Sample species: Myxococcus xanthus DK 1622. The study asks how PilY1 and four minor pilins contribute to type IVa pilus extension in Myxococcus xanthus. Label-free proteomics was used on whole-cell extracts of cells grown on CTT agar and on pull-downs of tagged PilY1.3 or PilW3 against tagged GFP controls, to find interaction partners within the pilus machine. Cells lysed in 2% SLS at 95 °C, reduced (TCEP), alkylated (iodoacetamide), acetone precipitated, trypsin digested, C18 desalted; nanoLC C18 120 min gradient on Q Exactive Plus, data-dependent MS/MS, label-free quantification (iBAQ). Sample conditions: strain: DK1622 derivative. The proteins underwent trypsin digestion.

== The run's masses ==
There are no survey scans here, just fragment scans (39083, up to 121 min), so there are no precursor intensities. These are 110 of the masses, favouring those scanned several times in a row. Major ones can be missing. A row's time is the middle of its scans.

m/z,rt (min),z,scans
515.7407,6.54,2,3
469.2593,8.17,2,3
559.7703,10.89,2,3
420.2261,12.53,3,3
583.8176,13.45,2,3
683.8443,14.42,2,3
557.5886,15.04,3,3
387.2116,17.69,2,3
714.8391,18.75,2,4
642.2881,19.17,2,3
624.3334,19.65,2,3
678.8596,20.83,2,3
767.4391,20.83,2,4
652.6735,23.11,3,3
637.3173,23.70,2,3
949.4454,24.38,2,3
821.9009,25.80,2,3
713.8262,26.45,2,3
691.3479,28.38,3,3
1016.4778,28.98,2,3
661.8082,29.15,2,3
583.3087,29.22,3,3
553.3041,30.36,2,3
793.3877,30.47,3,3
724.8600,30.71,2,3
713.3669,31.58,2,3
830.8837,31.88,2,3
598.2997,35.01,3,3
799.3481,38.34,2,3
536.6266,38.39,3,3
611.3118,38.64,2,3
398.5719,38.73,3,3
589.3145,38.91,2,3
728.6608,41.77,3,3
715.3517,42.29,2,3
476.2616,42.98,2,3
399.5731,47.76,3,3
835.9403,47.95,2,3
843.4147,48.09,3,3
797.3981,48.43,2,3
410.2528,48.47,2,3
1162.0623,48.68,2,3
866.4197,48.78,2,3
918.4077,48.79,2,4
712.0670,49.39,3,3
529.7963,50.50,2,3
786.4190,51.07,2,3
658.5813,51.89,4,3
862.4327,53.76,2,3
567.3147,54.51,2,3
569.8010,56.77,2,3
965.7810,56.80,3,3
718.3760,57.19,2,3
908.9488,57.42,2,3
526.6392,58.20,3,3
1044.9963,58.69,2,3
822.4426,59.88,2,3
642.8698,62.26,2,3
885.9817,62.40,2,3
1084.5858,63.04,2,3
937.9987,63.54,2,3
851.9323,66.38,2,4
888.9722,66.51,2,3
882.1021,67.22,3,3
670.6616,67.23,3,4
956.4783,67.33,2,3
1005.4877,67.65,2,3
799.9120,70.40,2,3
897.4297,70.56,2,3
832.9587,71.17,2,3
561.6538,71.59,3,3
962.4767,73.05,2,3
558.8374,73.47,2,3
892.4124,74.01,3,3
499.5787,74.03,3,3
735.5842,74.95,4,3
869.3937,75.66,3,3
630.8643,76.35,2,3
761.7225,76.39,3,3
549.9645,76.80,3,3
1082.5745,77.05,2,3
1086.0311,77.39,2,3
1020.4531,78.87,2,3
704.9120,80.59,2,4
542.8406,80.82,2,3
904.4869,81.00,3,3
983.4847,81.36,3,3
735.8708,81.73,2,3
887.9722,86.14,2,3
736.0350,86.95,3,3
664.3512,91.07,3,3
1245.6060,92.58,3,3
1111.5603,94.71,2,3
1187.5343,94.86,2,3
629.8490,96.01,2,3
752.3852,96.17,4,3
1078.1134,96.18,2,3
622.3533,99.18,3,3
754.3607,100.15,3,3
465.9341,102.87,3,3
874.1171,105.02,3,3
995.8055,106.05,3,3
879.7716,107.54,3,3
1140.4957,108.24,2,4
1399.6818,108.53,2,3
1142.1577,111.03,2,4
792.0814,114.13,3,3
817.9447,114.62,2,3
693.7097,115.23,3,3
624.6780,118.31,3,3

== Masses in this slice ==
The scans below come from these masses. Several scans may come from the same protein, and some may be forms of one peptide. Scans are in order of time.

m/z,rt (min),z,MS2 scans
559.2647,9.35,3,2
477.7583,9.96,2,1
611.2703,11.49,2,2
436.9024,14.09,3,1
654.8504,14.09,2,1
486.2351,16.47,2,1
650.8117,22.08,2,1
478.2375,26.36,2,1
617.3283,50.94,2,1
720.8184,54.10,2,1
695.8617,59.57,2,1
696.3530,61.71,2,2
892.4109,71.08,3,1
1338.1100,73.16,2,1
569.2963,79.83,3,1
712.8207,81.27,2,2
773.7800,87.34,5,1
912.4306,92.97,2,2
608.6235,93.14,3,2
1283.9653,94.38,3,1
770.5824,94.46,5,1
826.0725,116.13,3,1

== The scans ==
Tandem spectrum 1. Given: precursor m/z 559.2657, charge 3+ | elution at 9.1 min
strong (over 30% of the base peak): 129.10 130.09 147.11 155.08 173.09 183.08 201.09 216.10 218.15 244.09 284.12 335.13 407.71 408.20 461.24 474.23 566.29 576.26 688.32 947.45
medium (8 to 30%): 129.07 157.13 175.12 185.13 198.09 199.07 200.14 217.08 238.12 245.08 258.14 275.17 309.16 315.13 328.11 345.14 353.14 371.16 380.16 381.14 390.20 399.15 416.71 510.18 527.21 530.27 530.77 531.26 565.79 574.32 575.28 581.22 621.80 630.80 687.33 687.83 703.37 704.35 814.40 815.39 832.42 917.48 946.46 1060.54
Rank 1: unidentified

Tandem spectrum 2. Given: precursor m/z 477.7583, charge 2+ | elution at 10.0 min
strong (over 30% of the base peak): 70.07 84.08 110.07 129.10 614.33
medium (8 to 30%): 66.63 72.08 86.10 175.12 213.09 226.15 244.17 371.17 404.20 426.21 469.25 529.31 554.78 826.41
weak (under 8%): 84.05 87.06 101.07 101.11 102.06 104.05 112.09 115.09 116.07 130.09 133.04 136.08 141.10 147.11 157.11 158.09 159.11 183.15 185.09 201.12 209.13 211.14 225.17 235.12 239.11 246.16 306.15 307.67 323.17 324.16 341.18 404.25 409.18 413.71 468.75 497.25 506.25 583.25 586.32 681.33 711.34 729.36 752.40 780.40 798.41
Rank 1: KPDPIC(cam)PK (0.99)
From: Conserved domain protein (MXAN_5724, Q1D0G1)
Labelled peaks: 70.07: immonium P; 84.08: immonium K-NH3; 86.10: immonium L/I; 101.11: a1; 129.10: y1-H2O; 130.09: y1-NH3; 133.04: immonium C(cam); 147.11: y1; 209.13: b2-NH3; 226.15: b2; 244.17: y2; 307.67: y5 2+; 323.17: b3-H2O; 341.18: b3; 371.17: int(PIC(cam)); 404.20: y3; 413.71: y7 2+; 468.75: precursor-H2O 2+; 469.25: precursor-NH3 2+; 583.25: int(PDPIC(cam)); 614.33: y5; 729.36: y6; 826.41: y7

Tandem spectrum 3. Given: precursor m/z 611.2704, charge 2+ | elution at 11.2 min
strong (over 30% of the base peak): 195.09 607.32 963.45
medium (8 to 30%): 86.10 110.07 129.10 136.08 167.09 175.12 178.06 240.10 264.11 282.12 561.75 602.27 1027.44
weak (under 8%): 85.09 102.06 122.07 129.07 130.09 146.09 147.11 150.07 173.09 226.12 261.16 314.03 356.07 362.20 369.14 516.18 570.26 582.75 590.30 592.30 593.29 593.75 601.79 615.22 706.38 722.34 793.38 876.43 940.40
Rank 1: GHSM(ox)ADPATYR (0.99)
From: Pyruvate dehydrogenase E1 component subunit alpha (pdhA, Q1D8Y8)
Labelled peaks: 110.07: immonium H; 136.08: immonium Y; 167.09: a2; 173.09: int(AT); 175.12: y1; 195.09: b2; 264.11: b3-H2O; 282.12: b3; 582.75: y10 2+; 590.30: y5-NH3; 602.27: precursor-H2O 2+; 607.32: y5; 615.22: b6; 722.34: y6; 793.38: y7; 940.40: y8; 963.45: y9-CH4SO; 1027.44: y9

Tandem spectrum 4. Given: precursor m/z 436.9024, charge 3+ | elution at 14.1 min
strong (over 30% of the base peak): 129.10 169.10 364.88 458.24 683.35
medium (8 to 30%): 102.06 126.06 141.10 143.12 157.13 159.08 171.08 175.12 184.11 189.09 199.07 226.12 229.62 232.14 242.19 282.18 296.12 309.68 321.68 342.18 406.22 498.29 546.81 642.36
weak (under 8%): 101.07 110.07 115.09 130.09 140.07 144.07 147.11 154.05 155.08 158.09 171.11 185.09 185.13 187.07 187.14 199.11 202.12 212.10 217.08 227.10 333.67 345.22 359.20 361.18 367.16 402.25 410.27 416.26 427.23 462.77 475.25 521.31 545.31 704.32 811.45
Rank 1: ESPALKPQPEGR (0.99)
From: Conserved domain protein (MXAN_5724, Q1D0G1)
Labelled peaks: 101.07: immonium Q; 102.06: a1; 141.10: int(PA-CO); 157.13: int(AL-CO); 158.09: y1-NH3; 159.08: int(EG-CO); 169.10: int(PA); 175.12: y1; 185.09: int(SP); 185.13: int(AL); 187.07: int(EG); 189.09: a2; 199.07: b2-H2O; 199.11: int(PE-CO); 217.08: b2; 226.12: int(PQ); 227.10: int(PE); 229.62: y4 2+; 232.14: y2; 242.19: int(LK); 282.18: int(PAL); 296.12: b3-H2O; 333.67: y6-NH3 2+; 342.18: y6 2+; 361.18: y3; 364.88: y10 3+; 367.16: b4-H2O; 406.22: y7 2+; 410.27: int(PALK); 458.24: y4; 462.77: y8 2+; 498.29: y9 2+; 546.81: y10 2+; 683.35: y6; 811.45: y7

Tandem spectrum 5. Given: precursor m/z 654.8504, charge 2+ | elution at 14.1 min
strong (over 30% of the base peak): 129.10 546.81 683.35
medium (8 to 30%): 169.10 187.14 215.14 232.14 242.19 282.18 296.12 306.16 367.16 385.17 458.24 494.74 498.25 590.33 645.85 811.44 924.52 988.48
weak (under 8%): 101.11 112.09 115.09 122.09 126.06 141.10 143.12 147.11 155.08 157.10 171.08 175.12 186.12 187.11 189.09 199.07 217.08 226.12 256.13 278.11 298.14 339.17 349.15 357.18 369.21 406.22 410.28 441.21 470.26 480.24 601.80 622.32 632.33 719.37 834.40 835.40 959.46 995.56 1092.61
The same neutral mass as scan 4, at another charge and at about the same time. The peaks in common include that scan's b2, y1, y2, y4, y6, y7, y7 2+ and y10 2+.
Rank 1: ESPALKPQPEGR (0.99)
From: Conserved domain protein (MXAN_5724, Q1D0G1)
Labelled peaks: 101.11: immonium K; 112.09: immonium R-NH3; 141.10: int(PA-CO); 169.10: int(PA); 175.12: y1; 189.09: a2; 199.07: b2-H2O; 217.08: b2; 226.12: int(PQ); 232.14: y2; 242.19: int(LK); 256.13: int(SPA); 282.18: int(PAL); 296.12: b3-H2O; 357.18: a4; 367.16: b4-H2O; 369.21: int(SPAL); 385.17: b4; 406.22: y7 2+; 410.28: int(PALK); 441.21: y4-NH3; 458.24: y4; 470.26: a5; 480.24: b5-H2O; 498.25: b5; 546.81: y10 2+; 590.33: y11 2+; 645.85: precursor-H2O 2+; 683.35: y6; 811.44: y7; 924.52: y8; 995.56: y9; 1092.61: y10

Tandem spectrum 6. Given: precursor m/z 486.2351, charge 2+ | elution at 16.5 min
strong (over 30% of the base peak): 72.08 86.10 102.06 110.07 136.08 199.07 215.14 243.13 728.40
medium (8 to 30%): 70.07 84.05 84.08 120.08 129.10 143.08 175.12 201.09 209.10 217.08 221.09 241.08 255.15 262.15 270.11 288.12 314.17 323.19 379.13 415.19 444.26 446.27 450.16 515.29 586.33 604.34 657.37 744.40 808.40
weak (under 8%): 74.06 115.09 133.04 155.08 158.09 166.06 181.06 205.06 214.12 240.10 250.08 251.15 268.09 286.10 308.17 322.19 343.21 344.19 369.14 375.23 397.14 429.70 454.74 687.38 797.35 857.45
Rank 1: YGM(ox)GTAISR (0.99)
From: Pyruvate dehydrogenase E1 component subunit alpha (pdhA, Q1D8Y8)
Labelled peaks: 74.06: immonium T; 86.10: immonium L/I; 136.08: immonium Y; 158.09: y1-NH3; 175.12: y1; 221.09: b2; 262.15: y2; 375.23: y3; 446.27: y4; 586.33: y6-H2O; 604.34: y6; 687.38: y7-CH4SO; 744.40: y8-CH4SO; 797.35: b8; 808.40: y8

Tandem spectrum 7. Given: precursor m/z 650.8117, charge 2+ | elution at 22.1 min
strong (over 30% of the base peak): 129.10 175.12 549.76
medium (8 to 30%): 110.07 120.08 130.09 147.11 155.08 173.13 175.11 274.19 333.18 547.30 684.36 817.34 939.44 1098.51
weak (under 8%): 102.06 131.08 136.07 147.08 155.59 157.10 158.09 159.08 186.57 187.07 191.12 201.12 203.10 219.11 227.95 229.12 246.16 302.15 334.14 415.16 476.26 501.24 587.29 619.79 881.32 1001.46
Rank 1: TTPGMEHAMVAR (0.99)
From: Peptidase, M20A family (MXAN_5106, Q1D263)
Labelled peaks: 102.06: immonium E; 110.07: immonium H; 155.08: int(PG); 158.09: y1-NH3; 175.11: a2; 175.12: y1; 203.10: b2; 246.16: y2; 302.15: int(AMV); 415.16: int(PGME); 476.26: y4; 501.24: y9 2+; 547.30: y5; 549.76: y10 2+; 684.36: y6; 1001.46: y9; 1098.51: y10

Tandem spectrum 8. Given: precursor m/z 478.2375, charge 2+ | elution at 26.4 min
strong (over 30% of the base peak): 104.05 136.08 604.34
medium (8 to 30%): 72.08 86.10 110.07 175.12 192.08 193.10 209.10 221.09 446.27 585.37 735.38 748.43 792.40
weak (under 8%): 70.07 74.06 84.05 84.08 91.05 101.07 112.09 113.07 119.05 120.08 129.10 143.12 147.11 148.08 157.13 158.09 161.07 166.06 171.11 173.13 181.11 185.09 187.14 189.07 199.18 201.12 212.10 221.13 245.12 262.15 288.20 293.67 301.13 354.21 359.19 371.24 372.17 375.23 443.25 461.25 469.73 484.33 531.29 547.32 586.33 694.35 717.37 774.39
Relative to scan 6, the neutral mass is about 16.00 Da lighter. The peaks in common include that scan's b2, y1, y2, y3, y4 and y6. Shifted by that mass: that scan's y8 to 792.40.
Rank 1: YGMGTAISR (0.99)
From: Pyruvate dehydrogenase E1 component subunit alpha (pdhA, Q1D8Y8)
Labelled peaks: 74.06: immonium T; 86.10: immonium L/I; 104.05: immonium M; 112.09: immonium R-NH3; 136.08: immonium Y; 158.09: y1-NH3; 161.07: int(GM-CO); 173.13: int(IS-CO); 175.12: y1; 189.07: int(GM); 193.10: a2; 201.12: int(IS); 221.09: b2; 245.12: y2-NH3; 262.15: y2; 293.67: y6-H2O 2+; 359.19: y7-H2O 2+; 375.23: y3; 446.27: y4; 469.73: precursor-NH3 2+; 547.32: y5; 586.33: y6-H2O; 604.34: y6; 717.37: y7-H2O; 735.38: y7; 774.39: y8-H2O; 792.40: y8
Probable co-eluting peptide: AHYTIPVR [z=2] - 209.10: b2; 371.24: y3; 372.17: b3; 484.33: y4; 585.37: y5; 748.43: y6

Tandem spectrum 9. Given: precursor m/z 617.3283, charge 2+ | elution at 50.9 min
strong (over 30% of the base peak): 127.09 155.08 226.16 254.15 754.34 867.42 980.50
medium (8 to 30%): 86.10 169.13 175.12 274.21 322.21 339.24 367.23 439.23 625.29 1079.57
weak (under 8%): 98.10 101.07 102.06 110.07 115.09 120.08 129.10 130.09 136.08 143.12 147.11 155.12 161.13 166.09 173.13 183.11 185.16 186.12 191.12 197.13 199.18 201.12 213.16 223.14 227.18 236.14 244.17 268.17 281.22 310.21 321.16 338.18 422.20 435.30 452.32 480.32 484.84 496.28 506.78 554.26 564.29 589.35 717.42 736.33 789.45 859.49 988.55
Rank 1: GPVLLEAN(deam)TYR (0.99)
From: Pyruvate dehydrogenase E1 component subunit alpha (pdhA, Q1D8Y8)
Labelled peaks: 86.10: immonium L/I; 102.06: immonium E; 127.09: a2; 136.08: immonium Y; 155.08: b2; 169.13: int(PV-CO); 175.12: y1; 185.16: int(VL-CO); 197.13: int(PV); 199.18: int(LL-CO); 213.16: int(VL); 226.16: a3; 227.18: int(LL); 236.14: b3-H2O; 254.15: b3; 310.21: int(PVL); 321.16: y2-NH3; 338.18: y2; 339.24: a4; 367.23: b4; 422.20: y3-NH3; 439.23: y3; 452.32: a5; 480.32: b5; 554.26: y4; 625.29: y5; 736.33: y6-H2O; 754.34: y6; 867.42: y7; 980.50: y8; 1079.57: y9

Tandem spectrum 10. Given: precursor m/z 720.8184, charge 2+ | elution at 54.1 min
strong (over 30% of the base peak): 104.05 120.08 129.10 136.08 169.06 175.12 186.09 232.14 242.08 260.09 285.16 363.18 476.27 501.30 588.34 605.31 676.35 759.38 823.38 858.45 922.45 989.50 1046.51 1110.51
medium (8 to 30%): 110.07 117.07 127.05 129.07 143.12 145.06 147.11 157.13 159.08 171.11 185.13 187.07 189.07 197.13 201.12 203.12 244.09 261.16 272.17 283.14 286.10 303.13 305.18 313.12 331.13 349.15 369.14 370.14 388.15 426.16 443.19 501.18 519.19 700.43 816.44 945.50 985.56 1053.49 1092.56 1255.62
Rank 1: GSDAGMVM(ox)AELMGR (0.99)
From: Pyruvate dehydrogenase E1 component subunit alpha (pdhA, Q1D8Y8)
Labelled peaks: 104.05: immonium M; 117.07: a2; 127.05: b2-H2O; 129.07: int(AG); 145.06: b2; 159.08: int(DA-CO); 175.12: y1; 187.07: int(DA); 189.07: int(GM); 232.14: y2; 242.08: b3-H2O; 244.09: int(DAG); 260.09: b3; 303.13: a4; 313.12: b4-H2O; 331.13: b4; 363.18: y3; 370.14: b5-H2O; 388.15: b5; 476.27: y4; 501.18: b6-H2O; 519.19: b6; 605.31: y5; 676.35: y6; 759.38: y7-CH4SO; 823.38: y7; 858.45: y8-CH4SO; 922.45: y8; 989.50: y9-CH4SO; 1046.51: y10-CH4SO; 1053.49: y9; 1110.51: y10

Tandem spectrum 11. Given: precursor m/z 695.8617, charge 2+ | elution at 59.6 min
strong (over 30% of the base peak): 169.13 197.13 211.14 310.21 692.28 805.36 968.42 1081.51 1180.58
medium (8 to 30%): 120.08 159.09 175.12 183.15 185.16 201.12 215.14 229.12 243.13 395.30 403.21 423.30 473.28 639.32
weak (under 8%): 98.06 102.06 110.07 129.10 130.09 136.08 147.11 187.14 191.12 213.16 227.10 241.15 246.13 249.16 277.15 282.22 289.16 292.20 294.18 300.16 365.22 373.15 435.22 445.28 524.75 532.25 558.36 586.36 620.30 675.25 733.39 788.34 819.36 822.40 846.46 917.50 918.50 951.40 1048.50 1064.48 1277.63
Rank 1: LPVIYIC(cam)ENNR (0.99)
From: Pyruvate dehydrogenase E1 component subunit alpha (pdhA, Q1D8Y8)
Labelled peaks: 102.06: immonium E; 136.08: immonium Y; 169.13: int(PV-CO); 175.12: y1; 183.15: a2; 185.16: int(VI-CO); 197.13: int(PV); 211.14: b2; 213.16: int(VI); 249.16: int(IY-CO); 277.15: int(IY); 282.22: a3; 289.16: y2; 292.20: b3-H2O; 310.21: b3; 395.30: a4; 403.21: y3; 423.30: b4; 473.28: int(PVIY); 532.25: y4; 558.36: a5; 586.36: b5; 639.32: y10 2+; 675.25: y5-NH3; 692.28: y5; 788.34: y6-NH3; 805.36: y6; 951.40: y7-NH3; 968.42: y7; 1064.48: y8-NH3; 1081.51: y8; 1180.58: y9; 1277.63: y10

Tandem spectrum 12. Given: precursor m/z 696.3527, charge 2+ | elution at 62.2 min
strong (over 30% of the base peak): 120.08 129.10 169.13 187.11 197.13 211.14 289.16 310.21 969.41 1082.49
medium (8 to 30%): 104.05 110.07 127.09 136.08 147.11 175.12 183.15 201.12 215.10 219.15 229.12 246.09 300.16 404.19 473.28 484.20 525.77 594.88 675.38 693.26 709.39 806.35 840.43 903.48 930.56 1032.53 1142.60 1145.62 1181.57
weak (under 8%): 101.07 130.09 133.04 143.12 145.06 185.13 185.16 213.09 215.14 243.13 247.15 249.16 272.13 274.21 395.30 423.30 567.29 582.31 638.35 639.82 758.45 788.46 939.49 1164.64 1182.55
Compared with scan 11, this peptide measures about 0.98 Da heavier. Recurring here: scan 11's b2, b3, b4, y1 and y2. Shifted by that mass: scan 11's y3 to 404.19, y5 to 693.26, y6 to 806.35, y7 to 969.41, y8 to 1082.49.
Rank 1: LPVIYIC(cam)EN(deam)NR (0.99)
From: Pyruvate dehydrogenase E1 component subunit alpha (pdhA, Q1D8Y8)
Labelled peaks: 133.04: immonium C(cam); 136.08: immonium Y; 169.13: int(PV-CO); 175.12: y1; 183.15: a2; 197.13: int(PV); 211.14: b2; 272.13: y2-NH3; 289.16: y2; 310.21: b3; 395.30: a4; 404.19: y3; 423.30: b4; 473.28: int(PVIY); 639.82: y10 2+; 693.26: y5; 806.35: y6; 969.41: y7; 1082.49: y8; 1181.57: y9

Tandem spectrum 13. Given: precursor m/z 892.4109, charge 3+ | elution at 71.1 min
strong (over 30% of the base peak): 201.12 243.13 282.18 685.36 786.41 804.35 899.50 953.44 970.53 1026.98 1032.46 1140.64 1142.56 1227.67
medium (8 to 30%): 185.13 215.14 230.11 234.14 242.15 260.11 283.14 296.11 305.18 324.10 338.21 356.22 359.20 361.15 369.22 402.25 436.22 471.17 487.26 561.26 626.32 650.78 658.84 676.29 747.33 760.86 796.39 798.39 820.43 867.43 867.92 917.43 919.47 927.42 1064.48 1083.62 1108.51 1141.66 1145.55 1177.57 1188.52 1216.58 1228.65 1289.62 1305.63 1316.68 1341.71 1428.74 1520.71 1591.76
Rank 1: VTVC(cam)YFGDAAASQGALHETFNMASK (0.99)
From: Pyruvate dehydrogenase E1 component subunit alpha (pdhA, Q1D8Y8)
Labelled peaks: 201.12: b2; 230.11: int(AAS); 234.14: y2; 282.18: b3-H2O; 305.18: y3; 361.15: int(TVC(cam)); 436.22: y4; 471.17: int(C(cam)YF); 760.86: y14 2+; 796.39: y15 2+; 798.39: y7; 927.42: y8; 953.44: y19 2+; 1026.98: y20 2+; 1064.48: y9; 1108.51: y21 2+; 1177.57: y10; 1188.52: y22 2+; 1305.63: y12; 1520.71: y14; 1591.76: y15
Probable co-eluting peptide: ALGPEPWNVAYVQPSR [z=2] - 185.13: b2; 242.15: b3; 359.20: y3; 487.26: y4; 820.43: y7; 1316.68: y11

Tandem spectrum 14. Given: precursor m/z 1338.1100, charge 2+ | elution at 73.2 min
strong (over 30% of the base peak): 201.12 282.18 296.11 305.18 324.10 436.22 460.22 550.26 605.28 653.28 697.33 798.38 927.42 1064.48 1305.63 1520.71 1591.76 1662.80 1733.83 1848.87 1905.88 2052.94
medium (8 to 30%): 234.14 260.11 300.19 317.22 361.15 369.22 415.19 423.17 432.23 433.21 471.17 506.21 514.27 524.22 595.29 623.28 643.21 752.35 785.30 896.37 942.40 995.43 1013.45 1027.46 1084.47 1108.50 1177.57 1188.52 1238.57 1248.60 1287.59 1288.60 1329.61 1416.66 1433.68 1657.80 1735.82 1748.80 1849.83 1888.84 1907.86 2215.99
The same neutral mass as scan 13, in a different charge state, but 2 min later. The peaks in common include that scan's y8, y9, y10, y12, y14, y15, y21 2+ and y22 2+.
Rank 1: VTVC(cam)YFGDAAASQGALHETFNMASK (0.99)
From: Pyruvate dehydrogenase E1 component subunit alpha (pdhA, Q1D8Y8)
Labelled peaks: 201.12: b2; 234.14: y2; 260.11: int(VC(cam)); 282.18: b3-H2O; 296.11: int(C(cam)Y-CO); 300.19: b3; 305.18: y3; 324.10: int(C(cam)Y); 361.15: int(TVC(cam)); 423.17: int(VC(cam)Y); 432.23: a4; 436.22: y4; 460.22: b4; 471.17: int(C(cam)YF); 524.22: int(TVC(cam)Y); 550.26: y5; 595.29: a5; 605.28: b5-H2O; 623.28: b5; 697.33: y6; 752.35: b6-H2O; 798.38: y7; 927.42: y8; 942.40: b8; 995.43: b9-H2O; 1013.45: b9; 1064.48: y9; 1084.47: b10; 1108.50: y21 2+; 1177.57: y10; 1188.52: y22 2+; 1248.60: y11; 1288.60: y24 2+; 1305.63: y12; 1329.61: precursor-NH3 2+; 1416.66: y13-NH3; 1433.68: y13; 1520.71: y14; 1591.76: y15; 1662.80: y16; 1733.83: y17; 1748.80: b17; 1848.87: y18; 1888.84: y19-NH3; 1905.88: y19; 2052.94: y20; 2215.99: y21

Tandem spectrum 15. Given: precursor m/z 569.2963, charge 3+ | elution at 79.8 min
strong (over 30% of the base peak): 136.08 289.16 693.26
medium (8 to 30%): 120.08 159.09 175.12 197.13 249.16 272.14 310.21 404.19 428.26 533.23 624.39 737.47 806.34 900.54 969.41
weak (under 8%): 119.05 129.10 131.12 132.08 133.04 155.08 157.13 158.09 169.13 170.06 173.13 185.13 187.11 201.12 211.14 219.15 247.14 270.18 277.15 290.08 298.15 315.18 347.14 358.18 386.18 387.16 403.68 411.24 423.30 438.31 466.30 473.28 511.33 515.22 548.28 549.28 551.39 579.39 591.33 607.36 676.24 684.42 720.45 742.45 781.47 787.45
Relative to scan 12, this peptide measures about 314.18 Da heavier. The peaks in common include scan 12's y1, y2, y3, y5, y6 and y7. Moved by the same mass: scan 12's b3 to 624.39 (b5 here), b4 to 737.47 (b6 here).
Rank 1: WKLPVIYIC(cam)EN(deam)NR (0.99)
From: Pyruvate dehydrogenase E1 component subunit alpha (pdhA, Q1D8Y8)
Labelled peaks: 133.04: immonium C(cam); 136.08: immonium Y; 158.09: b2 2+; 159.09: immonium W; 169.13: int(PV-CO); 175.12: y1; 197.13: int(PV); 211.14: int(LP); 249.16: int(IY-CO); 272.14: y2-NH3; 277.15: int(IY); 289.16: y2; 290.08: int(C(cam)E); 298.15: b2-NH3; 310.21: int(LPV); 315.18: b2; 347.14: y5 2+; 386.18: y3-H2O; 387.16: y3-NH3; 403.68: y6 2+; 404.19: y3; 411.24: b3-NH3; 423.30: int(LPVI); 428.26: b3; 438.31: int(KLPV); 473.28: int(PVIY); 515.22: y4-H2O; 533.23: y4; 607.36: b5-NH3; 624.39: b5; 676.24: y5-NH3; 693.26: y5; 720.45: b6-NH3; 737.47: b6; 806.34: y6; 900.54: b7; 969.41: y7

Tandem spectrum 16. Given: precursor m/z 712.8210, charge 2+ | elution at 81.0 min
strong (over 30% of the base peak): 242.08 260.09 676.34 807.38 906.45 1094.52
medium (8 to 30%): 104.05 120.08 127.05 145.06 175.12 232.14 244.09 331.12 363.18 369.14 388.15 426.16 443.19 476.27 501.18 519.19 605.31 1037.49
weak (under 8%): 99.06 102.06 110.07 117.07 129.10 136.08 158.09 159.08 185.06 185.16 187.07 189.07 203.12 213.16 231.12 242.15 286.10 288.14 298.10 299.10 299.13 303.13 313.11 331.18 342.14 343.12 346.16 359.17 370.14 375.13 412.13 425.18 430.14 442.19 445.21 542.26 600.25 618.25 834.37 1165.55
Compared with scan 10, the neutral mass is about 15.99 Da lighter. Recurring here: scan 10's b5, b6, y1, y2, y3, y4, y5 and y6. Moved by the same mass: that scan's y7 to 807.38, y8 to 906.45, y9 to 1037.49, y10 to 1094.52.
Rank 1: GSDAGMVMAELMGR (0.99)
From: Pyruvate dehydrogenase E1 component subunit alpha (pdhA, Q1D8Y8)
Labelled peaks: 102.06: immonium E; 104.05: immonium M; 117.07: a2; 127.05: b2-H2O; 145.06: b2; 158.09: y1-NH3; 159.08: int(DA-CO); 175.12: y1; 187.07: int(DA); 189.07: int(GM); 203.12: int(MV-CO); 231.12: int(MV); 232.14: y2; 242.08: b3-H2O; 244.09: int(DAG); 260.09: b3; 288.14: int(GMV); 303.13: a4; 313.11: b4-H2O; 331.12: b4; 346.16: y3-NH3; 363.18: y3; 370.14: b5-H2O; 375.13: int(DAGM); 388.15: b5; 445.21: int(MAEL); 476.27: y4; 501.18: b6-H2O; 519.19: b6; 600.25: b7-H2O; 605.31: y5; 618.25: b7; 676.34: y6; 807.38: y7; 906.45: y8; 1037.49: y9; 1094.52: y10; 1165.55: y11

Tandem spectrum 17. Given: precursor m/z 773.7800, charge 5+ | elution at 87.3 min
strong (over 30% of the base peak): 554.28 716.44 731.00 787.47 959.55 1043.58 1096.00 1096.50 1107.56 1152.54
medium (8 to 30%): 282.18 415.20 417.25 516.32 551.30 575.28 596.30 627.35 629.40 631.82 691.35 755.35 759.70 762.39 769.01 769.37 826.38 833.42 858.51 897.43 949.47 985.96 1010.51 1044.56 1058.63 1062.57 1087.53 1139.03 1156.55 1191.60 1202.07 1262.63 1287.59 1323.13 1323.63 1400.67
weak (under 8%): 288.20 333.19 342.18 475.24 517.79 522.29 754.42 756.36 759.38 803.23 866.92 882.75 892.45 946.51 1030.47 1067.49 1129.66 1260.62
Rank 1: GKGGSMHIFDIEHHFYGGYGIVGGQIPLAAGM(ox)AFASR (0.90)
From: Pyruvate dehydrogenase E1 component subunit alpha (pdhA, Q1D8Y8)
Labelled peaks: 282.18: int(PLA); 333.19: y3; 342.18: int(VGGQ); 551.30: y5; 554.28: y11 2+; 691.35: y7-CH4SO; 731.00: b20 3+; 755.35: y7; 762.39: y8-CH4SO; 826.38: y8; 833.42: y9-CH4SO; 897.43: y9; 946.51: y10-CH4SO; 985.96: b18 2+; 1010.51: y10; 1030.47: b10; 1067.49: b19 2+; 1096.00: b20 2+; 1096.50: b20 2+ 13C; 1107.56: y11; 1152.54: b21 2+; 1202.07: b22 2+; 1323.13: b25 2+; 1323.63: b25 2+ 13C
Probable co-eluting peptide: IVHIDGEQGIEAVTAASLVEIR [z=3] - 288.20: y2; 417.25: y3; 516.32: y4; 629.40: y5; 787.47: y7; 858.51: y8; 892.45: b8; 949.47: b9; 959.55: y9; 1129.66: y11; 1191.60: b11; 1262.63: b12

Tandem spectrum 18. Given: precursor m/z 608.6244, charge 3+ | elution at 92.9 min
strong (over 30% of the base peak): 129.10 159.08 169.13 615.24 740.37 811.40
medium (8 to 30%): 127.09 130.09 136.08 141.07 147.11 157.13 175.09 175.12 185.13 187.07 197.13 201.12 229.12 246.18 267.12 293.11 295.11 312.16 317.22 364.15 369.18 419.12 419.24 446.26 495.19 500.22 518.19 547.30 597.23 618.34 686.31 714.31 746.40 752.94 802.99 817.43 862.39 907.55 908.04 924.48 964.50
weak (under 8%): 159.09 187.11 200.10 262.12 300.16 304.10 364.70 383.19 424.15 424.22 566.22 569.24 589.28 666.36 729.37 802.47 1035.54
Rank 1: GEPVDGMDVLAMYEAVK (0.99)
From: Pyruvate dehydrogenase E1 component subunit alpha (pdhA, Q1D8Y8)
Labelled peaks: 129.10: y1-H2O; 130.09: y1-NH3; 136.08: immonium Y; 147.11: y1; 159.08: a2; 187.07: b2; 246.18: y2; 300.16: int(EAV); 304.10: int(DGM); 312.16: int(PVD); 317.22: y3; 364.15: int(YEA); 369.18: int(PVDG); 383.19: b4; 419.12: int(DGMD); 424.15: int(MYE); 446.26: y4; 500.22: int(PVDGM); 615.24: int(PVDGMD); 740.37: y6; 811.40: y7; 924.48: y8

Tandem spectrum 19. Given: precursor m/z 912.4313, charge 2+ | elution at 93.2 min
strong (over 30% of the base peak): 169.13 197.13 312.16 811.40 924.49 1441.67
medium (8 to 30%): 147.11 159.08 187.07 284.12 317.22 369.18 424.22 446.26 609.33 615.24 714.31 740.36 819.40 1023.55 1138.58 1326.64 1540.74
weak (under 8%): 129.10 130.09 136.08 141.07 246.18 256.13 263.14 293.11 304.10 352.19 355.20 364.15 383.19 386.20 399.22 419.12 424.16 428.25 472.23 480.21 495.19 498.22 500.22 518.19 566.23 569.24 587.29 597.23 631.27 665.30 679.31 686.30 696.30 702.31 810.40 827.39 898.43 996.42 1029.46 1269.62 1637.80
The same neutral mass as scan 18, at another charge and at about the same time. The peaks in common include that scan's b4, y1, y2, y3, y4, y6, y7 and y8.
Rank 1: GEPVDGMDVLAMYEAVK (0.99)
From: Pyruvate dehydrogenase E1 component subunit alpha (pdhA, Q1D8Y8)
Labelled peaks: 129.10: y1-H2O; 130.09: y1-NH3; 136.08: immonium Y; 147.11: y1; 159.08: a2; 169.13: int(PV-CO); 187.07: b2; 197.13: int(PV); 246.18: y2; 256.13: a3; 284.12: b3; 293.11: int(YE); 304.10: int(DGM); 312.16: int(PVD); 317.22: y3; 355.20: a4; 364.15: int(YEA); 369.18: int(PVDG); 383.19: b4; 399.22: int(DVLA); 419.12: int(DGMD); 424.16: int(MYE); 428.25: y4-H2O; 446.26: y4; 480.21: b5-H2O; 495.19: int(AMYE); 498.22: b5; 609.33: y5; 615.24: int(PVDGMD); 740.36: y6; 810.40: y15-H2O 2+; 811.40: y7; 819.40: y15 2+; 924.49: y8; 1023.55: y9; 1138.58: y10; 1269.62: y11; 1326.64: y12; 1441.67: y13; 1540.74: y14; 1637.80: y15

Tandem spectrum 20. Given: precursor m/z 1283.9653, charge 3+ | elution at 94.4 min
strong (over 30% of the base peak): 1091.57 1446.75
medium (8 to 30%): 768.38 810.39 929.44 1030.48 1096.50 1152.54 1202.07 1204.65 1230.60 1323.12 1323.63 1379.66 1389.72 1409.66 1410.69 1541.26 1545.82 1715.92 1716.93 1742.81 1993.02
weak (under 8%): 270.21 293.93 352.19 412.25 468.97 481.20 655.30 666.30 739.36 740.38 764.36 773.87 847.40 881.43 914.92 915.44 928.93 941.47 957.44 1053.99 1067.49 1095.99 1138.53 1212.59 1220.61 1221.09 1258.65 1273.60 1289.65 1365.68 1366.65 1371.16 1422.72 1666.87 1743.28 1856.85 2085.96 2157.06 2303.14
Rank 1: GKGGSMHIFDIEHHFYGGYGIVGGQIPLAAGMAFASR picked at isotope +1 (0.99)
From: Pyruvate dehydrogenase E1 component subunit alpha (pdhA, Q1D8Y8)
Labelled peaks: 655.30: b7; 739.36: y7; 768.38: b8; 773.87: b14 2+; 810.39: y8; 847.40: b15 2+; 881.43: y9; 915.44: b9; 928.93: b16 2+; 929.44: b16 2+ 13C; 957.44: b17 2+; 1030.48: b10; 1067.49: b19 2+; 1091.57: y11; 1095.99: b20 2+; 1096.50: b20 2+ 13C; 1152.54: b21 2+; 1202.07: b22 2+; 1204.65: y12; 1220.61: y24 2+; 1230.60: b23 2+; 1323.12: b25 2+; 1323.63: b25 2+ 13C; 1371.16: b26-NH3 2+; 1379.66: b26 2+; 1389.72: y14; 1409.66: b13; 1446.75: y15; 1541.26: y29 2+; 1545.82: y16; 1715.92: y18; 1716.93: y18 13C; 1856.85: b16; 1993.02: y21; 2303.14: y23

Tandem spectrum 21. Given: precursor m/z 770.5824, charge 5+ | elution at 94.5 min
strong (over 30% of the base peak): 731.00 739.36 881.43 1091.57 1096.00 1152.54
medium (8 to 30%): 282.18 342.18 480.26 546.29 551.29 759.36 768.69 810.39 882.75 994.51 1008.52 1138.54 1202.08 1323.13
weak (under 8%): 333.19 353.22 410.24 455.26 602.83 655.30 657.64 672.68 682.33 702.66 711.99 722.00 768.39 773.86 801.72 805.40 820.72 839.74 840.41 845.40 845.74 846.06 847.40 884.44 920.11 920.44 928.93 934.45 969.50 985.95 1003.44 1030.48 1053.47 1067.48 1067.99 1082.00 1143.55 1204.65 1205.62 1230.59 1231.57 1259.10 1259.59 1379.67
Relative to scan 17, this peptide measures about 15.99 Da lighter. Recurring here: that scan's b19 2+, b20 2+, b20 3+, b21 2+, b22 2+, b25 2+, y3 and y5. Shifted by that mass: scan 17's y7 to 739.36, y8 to 810.39, y9 to 881.43, y10 to 994.51, y11 to 1091.57.
Rank 1: GKGGSMHIFDIEHHFYGGYGIVGGQIPLAAGMAFASR (0.99)
From: Pyruvate dehydrogenase E1 component subunit alpha (pdhA, Q1D8Y8)
Labelled peaks: 282.18: int(PLA); 333.19: y3; 342.18: int(VGGQ); 353.22: int(PLAA); 410.24: int(PLAAG); 480.26: y4; 546.29: y11 2+; 551.29: y5; 602.83: y12 2+; 655.30: b7; 657.64: b18 3+; 682.33: y6; 711.99: b19 3+; 731.00: b20 3+; 739.36: y7; 768.39: b8; 768.69: b21 3+; 773.86: b14 2+; 801.72: b22 3+; 810.39: y8; 820.72: b23 3+; 839.74: b24 3+; 847.40: b15 2+; 881.43: y9; 920.11: b26 3+; 920.44: b26 3+ 13C; 928.93: b16 2+; 985.95: b18 2+; 994.51: y10; 1030.48: b10; 1067.48: b19 2+; 1067.99: b19 2+ 13C; 1091.57: y11; 1096.00: b20 2+; 1152.54: b21 2+; 1202.08: b22 2+; 1204.65: y12; 1230.59: b23 2+; 1259.10: b24 2+; 1323.13: b25 2+; 1379.67: b26 2+

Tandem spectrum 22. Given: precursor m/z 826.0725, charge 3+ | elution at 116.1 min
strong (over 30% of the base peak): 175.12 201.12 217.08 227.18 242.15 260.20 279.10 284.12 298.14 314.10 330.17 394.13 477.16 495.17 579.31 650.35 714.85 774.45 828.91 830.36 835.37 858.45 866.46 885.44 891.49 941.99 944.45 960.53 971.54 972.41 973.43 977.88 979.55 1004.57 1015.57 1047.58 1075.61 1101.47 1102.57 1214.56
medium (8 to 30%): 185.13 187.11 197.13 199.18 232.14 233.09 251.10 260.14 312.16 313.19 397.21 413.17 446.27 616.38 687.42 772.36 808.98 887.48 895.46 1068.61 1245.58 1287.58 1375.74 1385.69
Rank 1: YDDTVLILDTILEHGMASQEGR (0.80); alternatively YDDTVLILDTLLEHGMASQEGR (0.20)
From: ER-bound oxygenase mpaB/mpaB'/Rubber oxygenase catalytic domain-containing protein (MXAN_0699, Q1DEF6)
Labelled peaks for the leading candidate: 175.12: y1; 232.14: y2; 251.10: a2; 279.10: b2; 312.16: int(LDT-H2O); 330.17: int(LDT); 394.13: b3; 477.16: b4-H2O; 495.17: b4; 714.85: y13 2+; 772.36: y14 2+; 828.91: y15 2+; 835.37: y8; 885.44: y16 2+; 941.99: y17 2+; 1101.47: y10; 1214.56: y11; 1375.74: b12

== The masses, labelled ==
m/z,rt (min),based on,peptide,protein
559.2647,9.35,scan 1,unknown,-
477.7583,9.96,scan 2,KPDPIC(cam)PK,Conserved domain protein (Q1D0G1)
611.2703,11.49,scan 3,GHSM(ox)ADPATYR,pdhA
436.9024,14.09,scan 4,ESPALKPQPEGR,Conserved domain protein (Q1D0G1)
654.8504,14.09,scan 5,ESPALKPQPEGR,Conserved domain protein (Q1D0G1)
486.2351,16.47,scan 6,YGM(ox)GTAISR,pdhA
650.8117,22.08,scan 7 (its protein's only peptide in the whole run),TTPGMEHAMVAR,"Peptidase, M20A family (Q1D263) (rests on one peptide)"
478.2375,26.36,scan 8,YGMGTAISR,pdhA
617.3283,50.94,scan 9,GPVLLEAN(deam)TYR,pdhA
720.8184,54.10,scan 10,GSDAGMVM(ox)AELMGR,pdhA
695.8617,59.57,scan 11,LPVIYIC(cam)ENNR,pdhA
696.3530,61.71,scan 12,LPVIYIC(cam)EN(deam)NR,pdhA
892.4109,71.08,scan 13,VTVC(cam)YFGDAAASQGALHETFNMASK,pdhA
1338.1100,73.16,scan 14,VTVC(cam)YFGDAAASQGALHETFNMASK,pdhA
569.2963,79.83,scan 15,WKLPVIYIC(cam)EN(deam)NR,pdhA
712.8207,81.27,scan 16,GSDAGMVMAELMGR,pdhA
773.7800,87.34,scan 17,GKGGSMHIFDIEHHFYGGYGIVGGQIPLAAGM(ox)AFASR,pdhA
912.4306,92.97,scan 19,GEPVDGMDVLAMYEAVK,pdhA
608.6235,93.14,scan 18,GEPVDGMDVLAMYEAVK,pdhA
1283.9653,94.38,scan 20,GKGGSMHIFDIEHHFYGGYGIVGGQIPLAAGMAFASR picked at isotope +1,pdhA
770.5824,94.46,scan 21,GKGGSMHIFDIEHHFYGGYGIVGGQIPLAAGMAFASR,pdhA
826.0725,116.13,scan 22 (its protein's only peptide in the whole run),YDDTVLILDTILEHGMASQEGR (I or L uncertain),ER-bound oxygenase mpaB/mpaB'/Rubber oxygenase catalytic domain-containing protein (Q1DEF6) (rests on one peptide)

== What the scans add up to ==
- Scans 2, 4 and 5: 2 peptides of Conserved domain protein (MXAN_5724, Q1D0G1). These scans cover residues 24-31 and 38-49 of its 97 residues.
- Scans 3, 6, 8, 9, 10, 11, 12, 13, 14, 15, 16, 17, 18, 19, 20 and 21: 9 peptides of Pyruvate dehydrogenase E1 component subunit alpha (pdhA, Q1D8Y8). These scans cover residues 93-106, 113-149, 156-202, 220-236, 247-257 and 260-270 of its 389 residues.